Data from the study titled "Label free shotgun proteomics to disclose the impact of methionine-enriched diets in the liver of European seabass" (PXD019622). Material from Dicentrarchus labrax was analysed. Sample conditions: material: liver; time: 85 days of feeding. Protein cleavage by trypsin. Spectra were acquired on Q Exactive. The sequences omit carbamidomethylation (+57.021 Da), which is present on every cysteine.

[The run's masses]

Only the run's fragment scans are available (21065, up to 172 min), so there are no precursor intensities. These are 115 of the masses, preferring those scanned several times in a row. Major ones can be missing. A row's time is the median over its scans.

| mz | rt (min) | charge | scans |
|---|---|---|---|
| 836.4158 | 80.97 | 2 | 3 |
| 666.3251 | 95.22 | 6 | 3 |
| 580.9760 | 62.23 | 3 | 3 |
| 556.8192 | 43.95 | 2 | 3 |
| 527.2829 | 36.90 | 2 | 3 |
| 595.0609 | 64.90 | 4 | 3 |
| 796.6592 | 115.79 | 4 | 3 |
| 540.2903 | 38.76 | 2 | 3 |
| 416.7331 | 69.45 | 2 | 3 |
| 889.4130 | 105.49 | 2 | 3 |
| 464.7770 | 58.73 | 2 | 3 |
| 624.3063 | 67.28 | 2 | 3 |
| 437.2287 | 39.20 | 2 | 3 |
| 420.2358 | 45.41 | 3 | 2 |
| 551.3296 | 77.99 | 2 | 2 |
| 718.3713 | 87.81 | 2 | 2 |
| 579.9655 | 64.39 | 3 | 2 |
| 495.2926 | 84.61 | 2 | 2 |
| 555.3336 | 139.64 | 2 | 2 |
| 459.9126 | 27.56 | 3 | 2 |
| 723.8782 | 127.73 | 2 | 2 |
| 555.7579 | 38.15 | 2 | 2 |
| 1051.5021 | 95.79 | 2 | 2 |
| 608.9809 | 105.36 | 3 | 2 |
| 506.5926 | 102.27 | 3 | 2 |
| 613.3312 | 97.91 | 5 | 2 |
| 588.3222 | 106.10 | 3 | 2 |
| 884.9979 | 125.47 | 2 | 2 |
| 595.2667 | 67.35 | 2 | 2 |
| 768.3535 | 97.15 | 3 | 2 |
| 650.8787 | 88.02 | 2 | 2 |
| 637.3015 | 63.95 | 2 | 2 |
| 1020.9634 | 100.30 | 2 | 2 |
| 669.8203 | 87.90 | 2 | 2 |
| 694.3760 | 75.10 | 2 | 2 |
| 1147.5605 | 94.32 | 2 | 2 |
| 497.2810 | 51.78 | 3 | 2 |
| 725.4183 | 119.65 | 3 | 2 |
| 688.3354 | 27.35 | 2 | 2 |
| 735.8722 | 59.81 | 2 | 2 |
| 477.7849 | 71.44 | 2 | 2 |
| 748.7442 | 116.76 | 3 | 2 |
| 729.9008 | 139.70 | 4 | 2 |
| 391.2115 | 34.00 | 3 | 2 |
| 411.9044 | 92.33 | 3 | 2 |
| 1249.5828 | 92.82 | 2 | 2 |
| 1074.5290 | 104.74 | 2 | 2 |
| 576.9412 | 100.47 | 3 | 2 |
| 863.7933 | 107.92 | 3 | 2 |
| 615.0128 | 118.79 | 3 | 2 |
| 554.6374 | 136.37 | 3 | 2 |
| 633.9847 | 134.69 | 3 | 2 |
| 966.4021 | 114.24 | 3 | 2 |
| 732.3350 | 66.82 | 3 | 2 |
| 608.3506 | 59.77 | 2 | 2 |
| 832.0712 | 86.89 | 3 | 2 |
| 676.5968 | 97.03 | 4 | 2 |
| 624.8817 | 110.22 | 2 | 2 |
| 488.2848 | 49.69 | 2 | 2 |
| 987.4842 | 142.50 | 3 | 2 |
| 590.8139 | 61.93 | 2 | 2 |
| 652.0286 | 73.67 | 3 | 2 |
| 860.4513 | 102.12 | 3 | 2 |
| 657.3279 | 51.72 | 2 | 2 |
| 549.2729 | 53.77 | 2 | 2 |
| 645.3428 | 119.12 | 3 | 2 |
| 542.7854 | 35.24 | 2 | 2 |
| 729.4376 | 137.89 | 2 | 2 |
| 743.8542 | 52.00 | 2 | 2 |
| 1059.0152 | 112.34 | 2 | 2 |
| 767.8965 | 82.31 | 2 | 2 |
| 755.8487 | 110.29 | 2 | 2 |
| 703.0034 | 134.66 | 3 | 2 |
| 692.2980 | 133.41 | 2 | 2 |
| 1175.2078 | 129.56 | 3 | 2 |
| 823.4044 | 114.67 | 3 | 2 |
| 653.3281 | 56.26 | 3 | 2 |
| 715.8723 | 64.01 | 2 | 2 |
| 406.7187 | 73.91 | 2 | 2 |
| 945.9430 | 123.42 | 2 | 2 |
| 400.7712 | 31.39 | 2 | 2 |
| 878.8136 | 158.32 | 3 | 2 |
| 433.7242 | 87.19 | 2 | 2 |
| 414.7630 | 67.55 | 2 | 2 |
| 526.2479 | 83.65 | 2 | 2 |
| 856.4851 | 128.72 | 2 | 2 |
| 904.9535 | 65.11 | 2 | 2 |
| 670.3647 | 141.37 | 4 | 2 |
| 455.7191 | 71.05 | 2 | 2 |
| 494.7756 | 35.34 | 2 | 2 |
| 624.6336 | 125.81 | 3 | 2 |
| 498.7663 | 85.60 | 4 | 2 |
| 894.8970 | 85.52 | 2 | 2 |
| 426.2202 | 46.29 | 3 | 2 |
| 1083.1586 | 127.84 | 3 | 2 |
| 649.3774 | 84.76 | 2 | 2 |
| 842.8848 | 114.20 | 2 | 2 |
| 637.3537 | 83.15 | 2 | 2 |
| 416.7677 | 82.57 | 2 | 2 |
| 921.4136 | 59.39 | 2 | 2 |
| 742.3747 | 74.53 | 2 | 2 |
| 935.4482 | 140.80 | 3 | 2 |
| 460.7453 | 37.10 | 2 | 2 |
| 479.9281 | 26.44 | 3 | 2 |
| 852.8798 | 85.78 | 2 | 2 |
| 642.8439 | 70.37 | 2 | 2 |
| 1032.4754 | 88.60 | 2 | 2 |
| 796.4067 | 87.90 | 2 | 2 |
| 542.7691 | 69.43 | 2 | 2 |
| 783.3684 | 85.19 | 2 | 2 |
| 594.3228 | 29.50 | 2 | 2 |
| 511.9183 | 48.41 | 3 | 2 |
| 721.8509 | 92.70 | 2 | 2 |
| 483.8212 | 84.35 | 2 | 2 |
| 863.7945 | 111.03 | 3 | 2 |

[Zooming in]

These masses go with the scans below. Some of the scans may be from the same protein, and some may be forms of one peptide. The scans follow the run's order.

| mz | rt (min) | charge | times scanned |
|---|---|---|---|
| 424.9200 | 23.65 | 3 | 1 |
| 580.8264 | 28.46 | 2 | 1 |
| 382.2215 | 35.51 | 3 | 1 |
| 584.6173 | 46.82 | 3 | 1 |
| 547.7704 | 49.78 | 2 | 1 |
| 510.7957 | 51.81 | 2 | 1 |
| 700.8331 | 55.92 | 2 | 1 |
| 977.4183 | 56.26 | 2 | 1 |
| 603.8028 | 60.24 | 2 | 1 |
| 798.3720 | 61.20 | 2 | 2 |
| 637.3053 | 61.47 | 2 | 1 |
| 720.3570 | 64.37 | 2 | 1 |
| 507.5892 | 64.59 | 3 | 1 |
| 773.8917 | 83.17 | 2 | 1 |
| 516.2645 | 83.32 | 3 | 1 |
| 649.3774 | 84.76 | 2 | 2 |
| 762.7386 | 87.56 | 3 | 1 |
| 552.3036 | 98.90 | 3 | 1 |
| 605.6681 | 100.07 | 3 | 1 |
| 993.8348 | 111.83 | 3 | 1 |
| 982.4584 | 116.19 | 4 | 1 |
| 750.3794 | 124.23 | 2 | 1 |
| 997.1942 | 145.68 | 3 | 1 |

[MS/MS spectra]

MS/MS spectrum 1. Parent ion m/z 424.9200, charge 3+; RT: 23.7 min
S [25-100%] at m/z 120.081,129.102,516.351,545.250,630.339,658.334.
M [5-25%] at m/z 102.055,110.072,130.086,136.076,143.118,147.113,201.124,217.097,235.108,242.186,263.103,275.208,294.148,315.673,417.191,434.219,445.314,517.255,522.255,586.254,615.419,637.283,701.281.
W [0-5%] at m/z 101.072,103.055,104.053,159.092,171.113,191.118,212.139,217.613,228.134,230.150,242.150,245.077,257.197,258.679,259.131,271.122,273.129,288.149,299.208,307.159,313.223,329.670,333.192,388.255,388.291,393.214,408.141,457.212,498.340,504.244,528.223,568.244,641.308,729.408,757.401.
Peptide: MREQLVAGLKK
Certainty: 99%
Competing matches: nothing close
Fragment matches: 147.113 y1, 275.208 y2, 388.291 y3, 445.314 y4, 516.351 y5, 258.679 y5^2, 615.419 y6, 288.149 b2, 417.191 b3, 545.250 b4, 273.129 b4^2, 658.334 b5, 329.670 b5^2, 757.401 b6, 129.102 y1-H2O, 130.086 y1-NH3, 257.197 y2-H2O, 271.122 b2-NH3, 528.223 b4-NH3, 641.308 b5-NH3, 517.255 a4, 630.339 a5, 729.408 a6, 228.134 internal VAG, 242.150 internal AGL, 299.208 internal GLK, 101.072 immonium Q, 102.055 immonium E, 104.053 immonium M

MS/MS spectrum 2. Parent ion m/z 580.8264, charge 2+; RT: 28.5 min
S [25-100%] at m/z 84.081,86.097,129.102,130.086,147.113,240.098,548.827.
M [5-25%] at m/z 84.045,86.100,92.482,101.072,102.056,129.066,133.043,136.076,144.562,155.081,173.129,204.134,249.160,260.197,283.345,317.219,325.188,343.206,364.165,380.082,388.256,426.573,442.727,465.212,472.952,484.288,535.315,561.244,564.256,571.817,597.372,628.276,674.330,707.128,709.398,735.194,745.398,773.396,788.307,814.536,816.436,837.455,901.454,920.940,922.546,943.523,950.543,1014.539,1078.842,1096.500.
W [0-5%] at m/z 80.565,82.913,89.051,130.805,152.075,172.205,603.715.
Peptide: M[Oxidation]REQLVAGLK
Certainty: 99%
Competing matches: nothing close
Fragment matches: 147.113 y1, 260.197 y2, 317.219 y3, 388.256 y4, 561.244 b4, 674.330 b5, 773.396 b6, 901.454 b8, 1014.539 b9, 129.102 y1-H2O, 130.086 y1-NH3, 709.398 b6-CH4SO, 837.455 b8-CH4SO, 950.543 b9-CH4SO, 745.398 a6, 548.827 prec-CH4SO^2, 571.817 prec-H2O^2, 84.045 immonium E-H2O, 84.081 immonium K-NH3, 86.097 immonium L/I, 101.072 immonium Q, 102.056 immonium E

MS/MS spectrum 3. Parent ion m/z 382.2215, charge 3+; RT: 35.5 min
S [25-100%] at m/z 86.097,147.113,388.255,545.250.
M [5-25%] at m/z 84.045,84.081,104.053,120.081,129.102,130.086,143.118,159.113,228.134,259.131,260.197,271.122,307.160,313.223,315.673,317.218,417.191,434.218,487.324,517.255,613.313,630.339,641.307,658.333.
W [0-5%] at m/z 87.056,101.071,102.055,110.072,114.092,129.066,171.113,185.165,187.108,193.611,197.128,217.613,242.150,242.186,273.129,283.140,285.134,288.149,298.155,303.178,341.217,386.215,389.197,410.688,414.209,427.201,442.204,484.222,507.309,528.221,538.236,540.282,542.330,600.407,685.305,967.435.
Against scan 2, this peptide measures about 16.00 Da lighter. Recurring here: that scan's y1, y2, y3 and y4. Shifted by that mass: that scan's b4 to 545.250, b5 to 658.333.
Peptide: MREQLVAGLK
Certainty: 99%
Competing matches: nothing close
Fragment matches: 147.113 y1, 260.197 y2, 317.218 y3, 159.113 y3^2, 388.255 y4, 487.324 y5, 600.407 y6, 507.309 y9^2, 288.149 b2, 417.191 b3, 545.250 b4, 273.129 b4^2, 658.333 b5, 129.102 y1-H2O, 130.086 y1-NH3, 242.186 y2-H2O, 271.122 b2-NH3, 528.221 b4-NH3, 641.307 b5-NH3, 389.197 a3, 517.255 a4, 630.339 a5, 129.066 internal AG, 143.118 internal VA-CO, 171.113 internal VA, 228.134 internal VAG, 242.150 internal QL, 341.217 internal QLV, 414.209 internal REQ, 84.045 immonium E-H2O, 84.081 immonium K-NH3, 86.097 immonium L/I, 101.071 immonium Q, 102.055 immonium E, 104.053 immonium M

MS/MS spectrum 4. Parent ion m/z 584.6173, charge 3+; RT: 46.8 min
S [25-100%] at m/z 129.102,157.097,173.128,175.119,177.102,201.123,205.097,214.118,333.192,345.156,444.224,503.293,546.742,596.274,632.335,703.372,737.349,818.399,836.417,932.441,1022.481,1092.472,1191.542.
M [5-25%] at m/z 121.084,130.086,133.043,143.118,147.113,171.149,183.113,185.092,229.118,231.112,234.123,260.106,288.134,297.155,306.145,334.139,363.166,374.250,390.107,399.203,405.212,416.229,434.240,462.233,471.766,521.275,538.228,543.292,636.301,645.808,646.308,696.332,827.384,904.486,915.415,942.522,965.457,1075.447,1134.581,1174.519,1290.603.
Peptide: VGGFTVVCNDAEEAKR
Certainty: 99%
Competing matches: nothing close
Fragment matches: 175.119 y1, 374.250 y3, 503.293 y4, 632.335 y5, 703.372 y6, 818.399 y7, 932.441 y8, 1092.472 y9, 546.742 y9^2, 1191.542 y10, 596.274 y10^2, 1290.603 y11, 645.808 y11^2, 696.332 y12^2, 157.097 b2, 214.118 b3, 462.233 b5, 915.415 y8-NH3, 1075.447 y9-NH3, 538.228 y9-NH3^2, 1174.519 y10-NH3, 444.224 b5-H2O, 543.292 b6-H2O, 129.102 a2, 434.240 a5, 173.128 internal TV-CO, 177.102 internal GF-CO, 183.113 internal TV-H2O, 201.123 internal TV, 205.097 internal GF, 260.106 internal VC, 288.134 internal GFT-H2O, 306.145 internal GFT, 363.166 internal GGFT, 390.107 internal CND, 405.212 internal GFTV, 133.043 immonium C(cam), 646.308 y11^2 13C

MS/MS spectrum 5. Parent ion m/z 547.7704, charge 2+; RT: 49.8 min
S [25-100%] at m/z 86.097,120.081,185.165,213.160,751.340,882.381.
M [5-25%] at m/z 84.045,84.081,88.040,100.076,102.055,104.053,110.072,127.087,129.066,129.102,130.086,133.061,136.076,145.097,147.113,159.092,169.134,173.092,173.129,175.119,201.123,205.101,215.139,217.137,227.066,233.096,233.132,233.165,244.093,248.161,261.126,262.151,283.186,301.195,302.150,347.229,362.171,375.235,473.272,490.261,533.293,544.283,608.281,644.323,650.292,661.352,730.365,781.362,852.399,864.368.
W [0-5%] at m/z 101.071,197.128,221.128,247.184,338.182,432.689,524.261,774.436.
Peptide: unidentified

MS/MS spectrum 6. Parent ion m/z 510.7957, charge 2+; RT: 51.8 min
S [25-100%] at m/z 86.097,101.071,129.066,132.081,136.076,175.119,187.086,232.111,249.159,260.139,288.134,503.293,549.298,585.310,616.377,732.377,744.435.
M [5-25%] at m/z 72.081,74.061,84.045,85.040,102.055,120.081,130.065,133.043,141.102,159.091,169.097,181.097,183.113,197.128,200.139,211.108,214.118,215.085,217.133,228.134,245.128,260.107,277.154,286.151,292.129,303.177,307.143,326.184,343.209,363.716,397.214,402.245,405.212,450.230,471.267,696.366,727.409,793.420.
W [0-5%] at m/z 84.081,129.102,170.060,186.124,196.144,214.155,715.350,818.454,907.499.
Peptide: LYQLTVQR
Certainty: 99%
Competing matches: nothing close
Fragment matches: 175.119 y1, 303.177 y2, 402.245 y3, 503.293 y4, 616.377 y5, 744.435 y6, 907.499 y7, 277.154 b2, 405.212 b3, 286.151 y2-NH3, 727.409 y6-NH3, 363.716 y6-H2O^2, 249.159 a2, 200.139 internal VQ-CO, 228.134 internal VQ, 292.129 internal YQ, 72.081 immonium V, 74.061 immonium T, 84.045 immonium Q-NH3, 86.097 immonium L/I, 101.071 immonium Q, 136.076 immonium Y

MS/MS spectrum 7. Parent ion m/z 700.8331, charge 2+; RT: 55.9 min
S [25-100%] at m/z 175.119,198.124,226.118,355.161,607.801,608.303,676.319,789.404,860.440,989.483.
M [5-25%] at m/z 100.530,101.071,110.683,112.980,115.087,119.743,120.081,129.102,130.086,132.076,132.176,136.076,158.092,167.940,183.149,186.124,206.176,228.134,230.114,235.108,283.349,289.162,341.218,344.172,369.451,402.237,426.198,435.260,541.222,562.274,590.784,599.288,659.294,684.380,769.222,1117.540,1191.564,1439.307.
Peptide: ADPQEAINCLNR
Certainty: 99%
Competing matches: nothing close
Fragment matches: 175.119 y1, 289.162 y2, 562.274 y4, 676.319 y5, 789.404 y6, 860.440 y7, 989.483 y8, 1117.540 y9, 607.801 y10^2, 541.222 b5, 158.092 y1-NH3, 659.294 y5-NH3, 599.288 y10-NH3^2, 198.124 internal PQ-CO, 226.118 internal PQ, 228.134 internal IN, 355.161 internal PQE, 426.198 internal PQEA, 101.071 immonium Q, 608.303 y10^2 13C

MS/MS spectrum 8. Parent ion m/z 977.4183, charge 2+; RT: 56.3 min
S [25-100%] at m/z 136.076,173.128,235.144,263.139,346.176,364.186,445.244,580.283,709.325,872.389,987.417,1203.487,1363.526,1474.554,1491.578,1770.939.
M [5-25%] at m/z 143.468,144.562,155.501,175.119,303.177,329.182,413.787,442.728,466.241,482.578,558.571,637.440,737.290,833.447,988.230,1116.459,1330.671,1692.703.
Peptide: VYTVQCSEDYENYQR
Certainty: 99%
Competing matches: nothing close
Fragment matches: 175.119 y1, 303.177 y2, 466.241 y3, 580.283 y4, 709.325 y5, 872.389 y6, 987.417 y7, 1116.459 y8, 1203.487 y9, 1363.526 y10, 1491.578 y11, 263.139 b2, 364.186 b3, 1474.554 y11-NH3, 737.290 y11-H2O^2, 346.176 b3-H2O, 445.244 b4-H2O, 235.144 a2, 329.182 internal TVQ, 136.076 immonium Y

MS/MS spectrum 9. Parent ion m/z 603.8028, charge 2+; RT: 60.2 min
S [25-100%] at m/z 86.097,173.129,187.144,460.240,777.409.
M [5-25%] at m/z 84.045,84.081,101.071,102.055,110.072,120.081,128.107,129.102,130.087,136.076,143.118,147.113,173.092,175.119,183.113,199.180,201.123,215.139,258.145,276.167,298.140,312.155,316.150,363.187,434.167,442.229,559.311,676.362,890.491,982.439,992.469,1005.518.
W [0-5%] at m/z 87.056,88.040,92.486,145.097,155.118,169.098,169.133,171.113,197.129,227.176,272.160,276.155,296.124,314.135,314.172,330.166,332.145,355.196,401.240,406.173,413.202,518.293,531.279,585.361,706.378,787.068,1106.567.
Peptide: TLGDNFVPSEK
Certainty: 99%
Competing matches: nothing close
Fragment matches: 147.113 y1, 276.155 y2, 363.187 y3, 460.240 y4, 559.311 y5, 706.378 y6, 992.469 y9, 215.139 b2, 272.160 b3, 129.102 y1-H2O, 130.087 y1-NH3, 258.145 y2-H2O, 442.229 y4-H2O, 197.129 b2-H2O, 187.144 a2, 143.118 internal LG-CO, 171.113 internal LG, 296.124 internal PSE-H2O, 314.135 internal PSE, 413.202 internal VPSE, 434.167 internal GDNF, 84.045 immonium E-H2O, 84.081 immonium K-NH3, 86.097 immonium L/I, 87.056 immonium N, 88.040 immonium D, 102.055 immonium E, 120.081 immonium F

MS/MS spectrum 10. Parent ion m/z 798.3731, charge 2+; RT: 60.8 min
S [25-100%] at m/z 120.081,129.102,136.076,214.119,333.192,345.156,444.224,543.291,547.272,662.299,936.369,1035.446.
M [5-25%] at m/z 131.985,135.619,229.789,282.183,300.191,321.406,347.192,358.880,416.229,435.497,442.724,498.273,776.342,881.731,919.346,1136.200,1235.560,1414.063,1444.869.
Against scan 4, this peptide measures about 156.10 Da lighter. The peaks in common include that scan's b3. Shifted by that mass: that scan's y4 to 347.192 (y3 here), y6 to 547.272 (y5 here), y7 to 662.299 (y6 here), y8 to 776.342 (y7 here), y9 to 936.369 (y8 here).
Peptide: VGGFTVVCNDAEEAK
Certainty: 99%
Competing matches: nothing close
Fragment matches: 347.192 y3, 547.272 y5, 662.299 y6, 776.342 y7, 936.369 y8, 1035.446 y9, 1235.560 y11, 214.119 b3, 919.346 y8-NH3, 444.224 b5-H2O, 543.291 b6-H2O, 129.102 a2, 282.183 internal TVV-H2O, 300.191 internal TVV, 120.081 immonium F

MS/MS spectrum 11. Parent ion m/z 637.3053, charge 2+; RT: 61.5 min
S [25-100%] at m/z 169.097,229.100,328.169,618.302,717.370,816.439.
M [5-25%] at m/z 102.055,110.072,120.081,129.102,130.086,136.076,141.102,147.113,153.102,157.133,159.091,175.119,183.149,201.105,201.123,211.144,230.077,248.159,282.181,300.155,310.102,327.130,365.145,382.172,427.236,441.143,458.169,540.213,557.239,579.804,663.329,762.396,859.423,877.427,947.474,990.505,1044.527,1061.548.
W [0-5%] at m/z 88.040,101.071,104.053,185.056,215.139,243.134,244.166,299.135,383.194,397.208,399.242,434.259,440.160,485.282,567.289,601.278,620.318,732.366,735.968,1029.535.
Peptide: DNPMVVPVCSR
Certainty: 99%
Competing matches: nothing close
Fragment matches: 175.119 y1, 618.302 y5, 717.370 y6, 816.439 y7, 947.474 y8, 1044.527 y9, 230.077 b2, 327.130 b3, 458.169 b4, 557.239 b5, 601.278 y5-NH3, 310.102 b3-NH3, 440.160 b4-H2O, 441.143 b4-NH3, 540.213 b5-NH3, 88.040 a1, 299.135 a3, 201.105 internal PM-CO, 229.100 internal PM, 328.169 internal PMV, 427.236 internal PMVV, 104.053 immonium M

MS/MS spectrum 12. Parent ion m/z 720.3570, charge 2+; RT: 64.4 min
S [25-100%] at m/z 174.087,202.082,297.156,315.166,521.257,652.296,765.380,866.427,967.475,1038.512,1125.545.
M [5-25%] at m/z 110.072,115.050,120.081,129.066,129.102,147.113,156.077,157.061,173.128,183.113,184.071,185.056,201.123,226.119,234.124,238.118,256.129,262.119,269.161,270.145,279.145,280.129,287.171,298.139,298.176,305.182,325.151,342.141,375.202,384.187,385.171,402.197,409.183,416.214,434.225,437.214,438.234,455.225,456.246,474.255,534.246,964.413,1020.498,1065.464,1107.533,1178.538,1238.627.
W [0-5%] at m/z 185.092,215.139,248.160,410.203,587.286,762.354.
Peptide: NSLSAADETPHIGK
Certainty: 90%
Competing matches: nothing close
Fragment matches: 147.113 y1, 967.475 y9, 1038.512 y10, 1125.545 y11, 1238.627 y12, 202.082 b2, 315.166 b3, 402.197 b4, 129.102 y1-H2O, 1020.498 y10-H2O, 1107.533 y11-H2O, 184.071 b2-H2O, 185.056 b2-NH3, 297.156 b3-H2O, 298.139 b3-NH3, 384.187 b4-H2O, 385.171 b4-NH3, 455.225 b5-H2O, 174.087 a2, 287.171 a3, 173.128 internal SL-CO, 183.113 internal SL-H2O, 201.123 internal SL, 110.072 immonium H

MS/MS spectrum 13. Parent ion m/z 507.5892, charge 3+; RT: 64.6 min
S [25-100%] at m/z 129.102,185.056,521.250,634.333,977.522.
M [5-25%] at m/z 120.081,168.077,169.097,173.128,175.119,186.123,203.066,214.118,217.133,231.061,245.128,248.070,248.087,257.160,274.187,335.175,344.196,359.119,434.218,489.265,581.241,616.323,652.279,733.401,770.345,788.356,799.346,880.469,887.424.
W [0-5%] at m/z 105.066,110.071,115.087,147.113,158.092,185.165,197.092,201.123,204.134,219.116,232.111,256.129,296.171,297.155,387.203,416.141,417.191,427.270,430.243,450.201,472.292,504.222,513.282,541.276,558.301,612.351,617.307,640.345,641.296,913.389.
Peptide: DDQGKPFVLSCVR
Certainty: 99%
Competing matches: nothing close
Fragment matches: 175.119 y1, 274.187 y2, 434.218 y3, 521.250 y4, 634.333 y5, 733.401 y6, 880.469 y7, 977.522 y8, 489.265 y8^2, 231.061 b2, 359.119 b3, 416.141 b4, 788.356 b7, 887.424 b8, 158.092 y1-NH3, 257.160 y2-NH3, 417.191 y3-NH3, 504.222 y4-NH3, 616.323 y5-H2O, 617.307 y5-NH3, 770.345 b7-H2O, 203.066 a2, 173.128 internal LS-CO, 186.123 internal GK, 201.123 internal LS, 217.133 internal PF-CO, 245.128 internal PF, 248.070 internal SC, 344.196 internal PFV, 430.243 internal GKPF, 472.292 internal KPFV, 120.081 immonium F

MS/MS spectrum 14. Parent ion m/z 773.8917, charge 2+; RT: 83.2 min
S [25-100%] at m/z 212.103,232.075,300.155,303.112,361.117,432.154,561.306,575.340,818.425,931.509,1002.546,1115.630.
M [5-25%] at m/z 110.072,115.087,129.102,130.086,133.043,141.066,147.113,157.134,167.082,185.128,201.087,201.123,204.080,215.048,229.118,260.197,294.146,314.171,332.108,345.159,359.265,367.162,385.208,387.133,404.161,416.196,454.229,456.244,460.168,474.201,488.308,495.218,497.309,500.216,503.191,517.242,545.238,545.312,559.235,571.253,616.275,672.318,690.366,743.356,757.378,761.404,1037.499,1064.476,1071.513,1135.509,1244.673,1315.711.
Peptide: ACAELALGADSEVLK
Certainty: 99%
Competing matches: nothing close
Fragment matches: 147.113 y1, 260.197 y2, 359.265 y3, 488.308 y4, 575.340 y5, 690.366 y6, 761.404 y7, 818.425 y8, 931.509 y9, 1002.546 y10, 1115.630 y11, 1244.673 y12, 1315.711 y13, 232.075 b2, 303.112 b3, 432.154 b4, 545.238 b5, 616.275 b6, 129.102 y1-H2O, 130.086 y1-NH3, 204.080 a2, 404.161 a4, 517.242 a5, 157.134 internal LA-CO, 185.128 internal LA, 201.087 internal AE, 201.123 internal EV-CO, 229.118 internal EV, 314.171 internal AEL, 332.108 internal DSE, 361.117 internal CAE, 385.208 internal AELA, 474.201 internal CAEL, 133.043 immonium C(cam)

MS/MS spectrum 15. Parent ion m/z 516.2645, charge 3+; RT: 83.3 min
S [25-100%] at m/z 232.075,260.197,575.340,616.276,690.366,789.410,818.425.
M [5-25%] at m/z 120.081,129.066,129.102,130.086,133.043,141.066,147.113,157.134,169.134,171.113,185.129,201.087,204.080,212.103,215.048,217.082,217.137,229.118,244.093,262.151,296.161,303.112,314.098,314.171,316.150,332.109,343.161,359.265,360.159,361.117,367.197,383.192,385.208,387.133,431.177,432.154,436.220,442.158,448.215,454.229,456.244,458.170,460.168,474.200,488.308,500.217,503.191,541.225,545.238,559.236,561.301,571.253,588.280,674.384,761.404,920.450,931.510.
The same neutral mass as scan 14, at another charge and at about the same time. Recurring here: that scan's y2, y3, y4, y5, y6, y7, y8 and y9.
Peptide: ACAELALGADSEVLK
Certainty: 99%
Competing matches: nothing close
Fragment matches: 147.113 y1, 260.197 y2, 359.265 y3, 488.308 y4, 575.340 y5, 690.366 y6, 761.404 y7, 818.425 y8, 931.510 y9, 232.075 b2, 303.112 b3, 432.154 b4, 545.238 b5, 616.276 b6, 129.102 y1-H2O, 130.086 y1-NH3, 204.080 a2, 588.280 a6, 129.066 internal GA, 157.134 internal LA-CO, 171.113 internal LG, 185.129 internal LA, 201.087 internal AE, 217.082 internal SE, 229.118 internal EV, 244.093 internal GAD, 296.161 internal AEL-H2O, 314.098 internal DSE-H2O, 314.171 internal AEL, 316.150 internal SEV, 332.109 internal DSE, 361.117 internal CAE, 385.208 internal AELA, 431.177 internal DSEV, 474.200 internal CAEL, 133.043 immonium C(cam)

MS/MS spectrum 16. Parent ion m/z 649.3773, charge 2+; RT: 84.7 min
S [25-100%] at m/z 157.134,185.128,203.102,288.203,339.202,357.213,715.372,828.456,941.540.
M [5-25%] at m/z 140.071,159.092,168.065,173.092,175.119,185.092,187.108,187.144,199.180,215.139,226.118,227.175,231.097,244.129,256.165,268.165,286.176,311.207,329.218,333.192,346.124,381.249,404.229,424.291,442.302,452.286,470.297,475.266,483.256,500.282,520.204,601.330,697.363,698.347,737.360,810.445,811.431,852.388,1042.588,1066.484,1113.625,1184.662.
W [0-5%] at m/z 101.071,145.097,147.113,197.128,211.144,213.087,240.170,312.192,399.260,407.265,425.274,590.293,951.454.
Peptide: IAATILNTPDLR
Certainty: 99%
Competing matches: nothing close
Fragment matches: 175.119 y1, 288.203 y2, 500.282 y4, 601.330 y5, 715.372 y6, 828.456 y7, 941.540 y8, 1042.588 y9, 1113.625 y10, 1184.662 y11, 185.128 b2, 256.165 b3, 357.213 b4, 470.297 b5, 483.256 y4-NH3, 697.363 y6-H2O, 698.347 y6-NH3, 810.445 y7-H2O, 811.431 y7-NH3, 339.202 b4-H2O, 452.286 b5-H2O, 157.134 a2, 329.218 a4, 442.302 a5, 145.097 internal AT-CO, 173.092 internal AT, 185.092 internal PD-CO, 187.144 internal TI-CO, 197.128 internal TI-H2O, 199.180 internal IL-CO, 213.087 internal PD, 215.139 internal TI, 226.118 internal AAT-H2O, 227.175 internal IL, 244.129 internal AAT, 268.165 internal ATI-H2O, 286.176 internal ATI, 399.260 internal ATIL

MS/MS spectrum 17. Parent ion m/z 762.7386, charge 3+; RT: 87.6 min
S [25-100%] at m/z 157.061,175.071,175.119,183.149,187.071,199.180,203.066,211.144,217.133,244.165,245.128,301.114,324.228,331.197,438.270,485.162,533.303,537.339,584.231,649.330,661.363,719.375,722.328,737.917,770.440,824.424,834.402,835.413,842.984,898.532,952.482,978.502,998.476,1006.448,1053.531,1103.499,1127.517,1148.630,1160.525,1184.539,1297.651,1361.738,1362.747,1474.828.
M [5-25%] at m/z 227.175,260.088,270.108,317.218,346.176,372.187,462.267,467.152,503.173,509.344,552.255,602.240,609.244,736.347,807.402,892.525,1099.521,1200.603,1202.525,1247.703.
Peptide: SDGGGEVPILNVSYKPQTISPK
Certainty: 99%
Competing matches: nothing close
Fragment matches: 244.165 y2, 331.197 y3, 770.440 y7, 898.532 y8, 1148.630 y10, 1247.703 y11, 1361.738 y12, 1474.828 y13, 737.917 y13^2, 842.984 y15^2, 892.525 y16^2, 203.066 b2, 260.088 b3, 503.173 b6, 602.240 b7, 807.402 b16^2, 978.502 b19^2, 485.162 b6-H2O, 584.231 b7-H2O, 175.071 a2, 301.114 internal GGGE, 324.228 internal PIL, 438.270 internal PILN, 537.339 internal PILNV, 1362.747 y12 13C
Likely co-fragmented peptide: YRCELLYEGPGDDEAAMGIK, 3+, precursor 763.02. Ions: 317.218 y3, 609.244 b4, 719.375 y7, 722.328 b5, 834.402 y8, 835.413 b6, 998.476 b7, 1006.448 y10, 1103.499 y11, 1127.517 b8, 1160.525 y12, 1184.539 b9

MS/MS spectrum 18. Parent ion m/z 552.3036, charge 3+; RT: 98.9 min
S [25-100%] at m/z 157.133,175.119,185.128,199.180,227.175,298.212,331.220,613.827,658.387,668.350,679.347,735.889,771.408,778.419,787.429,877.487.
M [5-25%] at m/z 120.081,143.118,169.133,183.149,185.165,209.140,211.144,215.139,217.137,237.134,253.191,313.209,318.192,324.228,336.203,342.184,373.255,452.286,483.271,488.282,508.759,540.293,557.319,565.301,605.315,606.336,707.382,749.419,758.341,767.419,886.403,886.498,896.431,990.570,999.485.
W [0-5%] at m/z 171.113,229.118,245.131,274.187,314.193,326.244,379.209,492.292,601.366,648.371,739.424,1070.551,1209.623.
Peptide: IALMPLLQAEEDRR
Certainty: 99%
Competing matches: nothing close
Fragment matches: 175.119 y1, 331.220 y2, 508.759 y8^2, 565.301 y9^2, 613.827 y10^2, 679.347 y11^2, 735.889 y12^2, 771.408 y13^2, 185.128 b2, 298.212 b3, 313.209 y2-H2O, 314.193 y2-NH3, 758.341 y6-NH3, 886.403 y7-NH3, 999.485 y8-NH3, 1209.623 y10-NH3, 605.315 y10-NH3^2, 157.133 a2, 183.149 internal PL-CO, 199.180 internal LL-CO, 211.144 internal PL, 217.137 internal LM-CO, 227.175 internal LL, 245.131 internal LM, 324.228 internal PLL, 342.184 internal LMP, 452.286 internal PLLQ

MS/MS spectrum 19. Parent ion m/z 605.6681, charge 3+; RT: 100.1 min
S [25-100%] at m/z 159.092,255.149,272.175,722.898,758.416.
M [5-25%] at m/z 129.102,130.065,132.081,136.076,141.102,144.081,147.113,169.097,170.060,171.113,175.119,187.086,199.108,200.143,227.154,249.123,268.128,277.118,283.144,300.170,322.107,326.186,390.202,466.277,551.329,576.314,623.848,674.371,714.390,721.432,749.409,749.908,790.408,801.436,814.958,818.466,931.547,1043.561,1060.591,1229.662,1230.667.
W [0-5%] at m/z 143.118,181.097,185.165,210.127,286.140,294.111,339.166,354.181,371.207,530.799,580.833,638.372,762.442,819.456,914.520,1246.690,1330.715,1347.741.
Peptide: WIAPTSVELYNLRPR
Certainty: 99%
Competing matches: nothing close
Fragment matches: 175.119 y1, 272.175 y2, 818.466 y6, 931.547 y7, 466.277 y7^2, 1060.591 y8, 530.799 y8^2, 1246.690 y10, 623.848 y10^2, 1347.741 y11, 674.371 y11^2, 722.898 y12^2, 758.416 y13^2, 814.958 y14^2, 300.170 b2, 371.207 b3, 638.372 y5-NH3, 801.436 y6-NH3, 914.520 y7-NH3, 1043.561 y8-NH3, 1229.662 y10-NH3, 1330.715 y11-NH3, 714.390 y12-NH3^2, 749.409 y13-H2O^2, 749.908 y13-NH3^2, 141.102 internal AP-CO, 169.097 internal AP, 171.113 internal PT-CO, 181.097 internal PT-H2O, 199.108 internal PT, 268.128 internal PTS-H2O, 286.140 internal PTS, 136.076 immonium Y, 159.092 immonium W, 1230.667 y10-NH3 13C

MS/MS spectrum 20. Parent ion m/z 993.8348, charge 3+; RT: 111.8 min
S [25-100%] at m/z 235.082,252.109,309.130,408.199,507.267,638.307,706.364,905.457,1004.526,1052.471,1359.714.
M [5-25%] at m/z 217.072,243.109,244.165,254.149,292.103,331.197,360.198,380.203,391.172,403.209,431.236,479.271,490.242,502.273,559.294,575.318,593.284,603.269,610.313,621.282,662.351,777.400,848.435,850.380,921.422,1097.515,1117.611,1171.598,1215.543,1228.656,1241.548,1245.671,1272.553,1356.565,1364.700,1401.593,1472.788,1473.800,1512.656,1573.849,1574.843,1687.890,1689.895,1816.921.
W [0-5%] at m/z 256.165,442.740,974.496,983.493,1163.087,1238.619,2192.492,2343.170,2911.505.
Peptide: NHGVVMPDANKENTINQLVGAAFGAAGQR
Certainty: 50%
Competing matches: NHGVVMPDANKENTLNQLVGAAFGAAGQR, probability 50%
The sequence fits with Ile and with Leu.
Fragment matches, assuming the first: 360.198 y3, 431.236 y4, 502.273 y5, 559.294 y6, 706.364 y7, 777.400 y8, 848.435 y9, 905.457 y10, 1004.526 y11, 1117.611 y12, 1245.671 y13, 1359.714 y14, 1472.788 y15, 1573.849 y16, 1687.890 y17, 1816.921 y18, 1171.598 y23^2, 1364.700 y27^2, 252.109 b2, 309.130 b3, 408.199 b4, 507.267 b5, 638.307 b6, 850.380 b8, 921.422 b9, 1163.087 y23-NH3^2, 235.082 b2-NH3, 292.103 b3-NH3, 391.172 b4-NH3, 490.242 b5-NH3, 621.282 b6-NH3, 380.203 a4, 479.271 a5, 610.313 a6, 243.109 internal NQ, 256.165 internal GVV, 1473.800 y15 13C, 1574.843 y16 13C

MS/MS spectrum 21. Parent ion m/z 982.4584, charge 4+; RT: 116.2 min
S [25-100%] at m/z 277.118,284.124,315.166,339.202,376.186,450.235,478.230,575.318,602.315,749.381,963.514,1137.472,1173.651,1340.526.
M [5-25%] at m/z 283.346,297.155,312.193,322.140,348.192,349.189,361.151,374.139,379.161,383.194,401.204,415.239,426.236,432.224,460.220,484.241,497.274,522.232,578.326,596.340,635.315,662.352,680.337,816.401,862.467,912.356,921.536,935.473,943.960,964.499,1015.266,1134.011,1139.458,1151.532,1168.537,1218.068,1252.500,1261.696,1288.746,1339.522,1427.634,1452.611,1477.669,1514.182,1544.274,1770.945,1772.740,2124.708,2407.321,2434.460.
Peptide: TGVGYPQLSAVIECADAAHGLGGHIISDGGCTCPGDVSK
Certainty: 60%
Competing matches: nothing close
Fragment matches: 602.315 y6, 1137.472 y11, 1252.500 y12, 1339.522 y13, 1452.611 y14, 1427.634 y28^2, 315.166 b4, 478.230 b5, 297.155 b4-H2O, 460.220 b5-H2O, 450.235 a5, 339.202 internal PQL, 426.236 internal PQLS, 497.274 internal PQLSA, 596.340 internal PQLSAV, 1340.526 y13 13C

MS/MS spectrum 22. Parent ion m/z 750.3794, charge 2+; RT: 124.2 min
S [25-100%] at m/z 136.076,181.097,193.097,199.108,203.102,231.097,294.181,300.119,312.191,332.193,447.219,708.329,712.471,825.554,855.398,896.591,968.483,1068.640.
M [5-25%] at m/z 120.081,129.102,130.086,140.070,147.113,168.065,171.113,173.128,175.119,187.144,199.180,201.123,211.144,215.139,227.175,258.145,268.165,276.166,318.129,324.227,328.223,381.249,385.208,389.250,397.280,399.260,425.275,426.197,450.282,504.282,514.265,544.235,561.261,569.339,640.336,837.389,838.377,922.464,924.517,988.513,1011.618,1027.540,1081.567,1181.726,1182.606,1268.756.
Peptide: GYPTLLFFNN[Deamidated]GQK
Certainty: 99%
Competing matches: nothing close
Fragment matches: 147.113 y1, 332.193 y3, 447.219 y4, 561.261 y5, 708.329 y6, 855.398 y7, 968.483 y8, 1081.567 y9, 1182.606 y10, 640.336 y11^2, 129.102 y1-H2O, 130.086 y1-NH3, 258.145 y2-NH3, 544.235 y5-NH3, 838.377 y7-NH3, 514.265 b5-H2O, 193.097 a2, 294.181 internal PTL-H2O, 312.191 internal PTL, 328.223 internal TLL, 425.275 internal PTLL, 120.081 immonium F, 136.076 immonium Y

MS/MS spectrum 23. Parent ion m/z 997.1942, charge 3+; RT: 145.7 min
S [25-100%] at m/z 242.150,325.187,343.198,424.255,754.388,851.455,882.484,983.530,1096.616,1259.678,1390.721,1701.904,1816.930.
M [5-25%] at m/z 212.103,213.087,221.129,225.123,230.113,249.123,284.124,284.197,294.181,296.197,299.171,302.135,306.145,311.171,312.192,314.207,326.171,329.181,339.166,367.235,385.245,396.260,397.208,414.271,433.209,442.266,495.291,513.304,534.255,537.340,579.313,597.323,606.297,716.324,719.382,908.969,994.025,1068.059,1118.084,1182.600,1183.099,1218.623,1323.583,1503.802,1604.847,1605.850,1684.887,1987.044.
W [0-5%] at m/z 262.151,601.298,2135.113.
Peptide: IQTVIAETFGLDPTLMYLTKPTFFSR
Certainty: 99%
Competing matches: nothing close
Fragment matches: 262.151 y2, 754.388 y6, 882.484 y7, 983.530 y8, 1096.616 y9, 1259.678 y10, 1390.721 y11, 1503.802 y12, 1604.847 y13, 1701.904 y14, 851.455 y14^2, 1816.930 y15, 908.969 y15^2, 1987.044 y17, 994.025 y17^2, 1118.084 y19^2, 1182.600 y20^2, 242.150 b2, 343.198 b3, 442.266 b4, 1684.887 y14-NH3, 225.123 b2-NH3, 325.187 b3-H2O, 326.171 b3-NH3, 424.255 b4-H2O, 537.340 b5-H2O, 414.271 a4, 212.103 internal QT-H2O, 213.087 internal DP, 221.129 internal TF-CO, 230.113 internal QT, 249.123 internal TF, 284.124 internal AET-H2O, 284.197 internal VIA, 294.181 internal PTL-H2O, 296.197 internal TVI-H2O, 302.135 internal AET, 306.145 internal TFG, 311.171 internal QTV-H2O, 312.192 internal PTL, 314.207 internal TVI, 329.181 internal QTV, 385.245 internal TVIA, 433.209 internal FGLD, 606.297 internal PTLMY, 719.382 internal PTLMYL, 1183.099 y20^2 13C, 1605.850 y13 13C

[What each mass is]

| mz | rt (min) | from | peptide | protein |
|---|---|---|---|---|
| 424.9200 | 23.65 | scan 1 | MREQLVAGLKK | Aspartate aminotransferase (A0A8C4EX55) |
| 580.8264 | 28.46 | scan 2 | M[Oxidation]REQLVAGLK | Aspartate aminotransferase (A0A8C4EX55) |
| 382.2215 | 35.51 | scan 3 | MREQLVAGLK | Aspartate aminotransferase (A0A8C4EX55) |
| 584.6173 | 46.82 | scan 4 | VGGFTVVCNDAEEAKR | Aspartate aminotransferase (A0A8C4EX55) |
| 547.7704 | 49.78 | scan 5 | not assigned | - |
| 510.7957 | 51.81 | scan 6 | LYQLTVQR | Lectin, mannose-binding 2-like b (A0A8P4KPY5) |
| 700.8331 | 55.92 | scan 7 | ADPQEAINCLNR | N-ethylmaleimide-sensitive factor attachment protein, alpha b (A0A8P4KAY0) |
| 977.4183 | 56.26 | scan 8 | VYTVQCSEDYENYQR | ogfod3 |
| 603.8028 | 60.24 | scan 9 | TLGDNFVPSEK | Valine--tRNA ligase (A0A8P4G0H1) |
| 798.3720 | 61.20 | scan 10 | VGGFTVVCNDAEEAK | Aspartate aminotransferase (A0A8C4EX55) |
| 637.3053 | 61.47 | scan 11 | DNPMVVPVCSR | Valine--tRNA ligase (A0A8P4G0H1) |
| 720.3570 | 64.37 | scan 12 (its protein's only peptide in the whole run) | NSLSAADETPHIGK | MAP/microtubule affinity-regulating kinase 3 (A0A8C4H934) (rests on one peptide) |
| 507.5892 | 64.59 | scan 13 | DDQGKPFVLSCVR | Aspartate aminotransferase (A0A8C4EX55) |
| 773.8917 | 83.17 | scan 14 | ACAELALGADSEVLK | Aspartate aminotransferase (A0A8C4EX55) |
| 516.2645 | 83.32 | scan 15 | ACAELALGADSEVLK | Aspartate aminotransferase (A0A8C4EX55) |
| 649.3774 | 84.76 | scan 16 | IAATILNTPDLR | Aspartate aminotransferase (A0A8C4EX55) |
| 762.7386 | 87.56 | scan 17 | SDGGGEVPILNVSYKPQTISPK | abce1 |
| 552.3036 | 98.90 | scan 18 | IALMPLLQAEEDRR | ndufa13 |
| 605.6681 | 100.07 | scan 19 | WIAPTSVELYNLRPR | ndufa13 |
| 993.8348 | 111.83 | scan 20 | NHGVVMPDANKENTINQLVGAAFGAAGQR (I or L uncertain) | Methylmalonate-semialdehyde/malonate-semialdehyde dehydrogenase [acylating], mitochondrial (A0A8C4EXU7) |
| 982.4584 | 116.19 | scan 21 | TGVGYPQLSAVIECADAAHGLGGHIISDGGCTCPGDVSK (uncertain) | GMPR, if the peptide is right |
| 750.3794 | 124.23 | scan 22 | GYPTLLFFNN[Deamidated]GQK | txndc5 |
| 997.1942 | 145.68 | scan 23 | IQTVIAETFGLDPTLMYLTKPTFFSR | ogfod3 |

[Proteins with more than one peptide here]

- Scans 1, 2, 3, 4, 10, 13, 14, 15 and 16: 7 peptides of Aspartate aminotransferase (LOC127351628, A0A8C4EX55). These scans cover residues 68-80, 107-121, 287-302, 325-336 and 353-363 of its 429 residues.
- Scans 8 and 23: 2 peptides of 2-oxoglutarate and iron dependent oxygenase domain containing 3 (ogfod3, E6ZGI8). These scans cover residues 82-96 and 185-210 of its 321 residues.
- Scans 9 and 11: 2 peptides of Valine--tRNA ligase (A0A8P4G0H1). These scans cover residues 647-657 and 955-965 of its 1262 residues.
- Scans 18 and 19: 2 peptides of NADH dehydrogenase [ubiquinone] 1 alpha subcomplex subunit 13 (ndufa13, A0A8P4K6F6). These scans cover residues 69-82 and 116-130 of its 144 residues.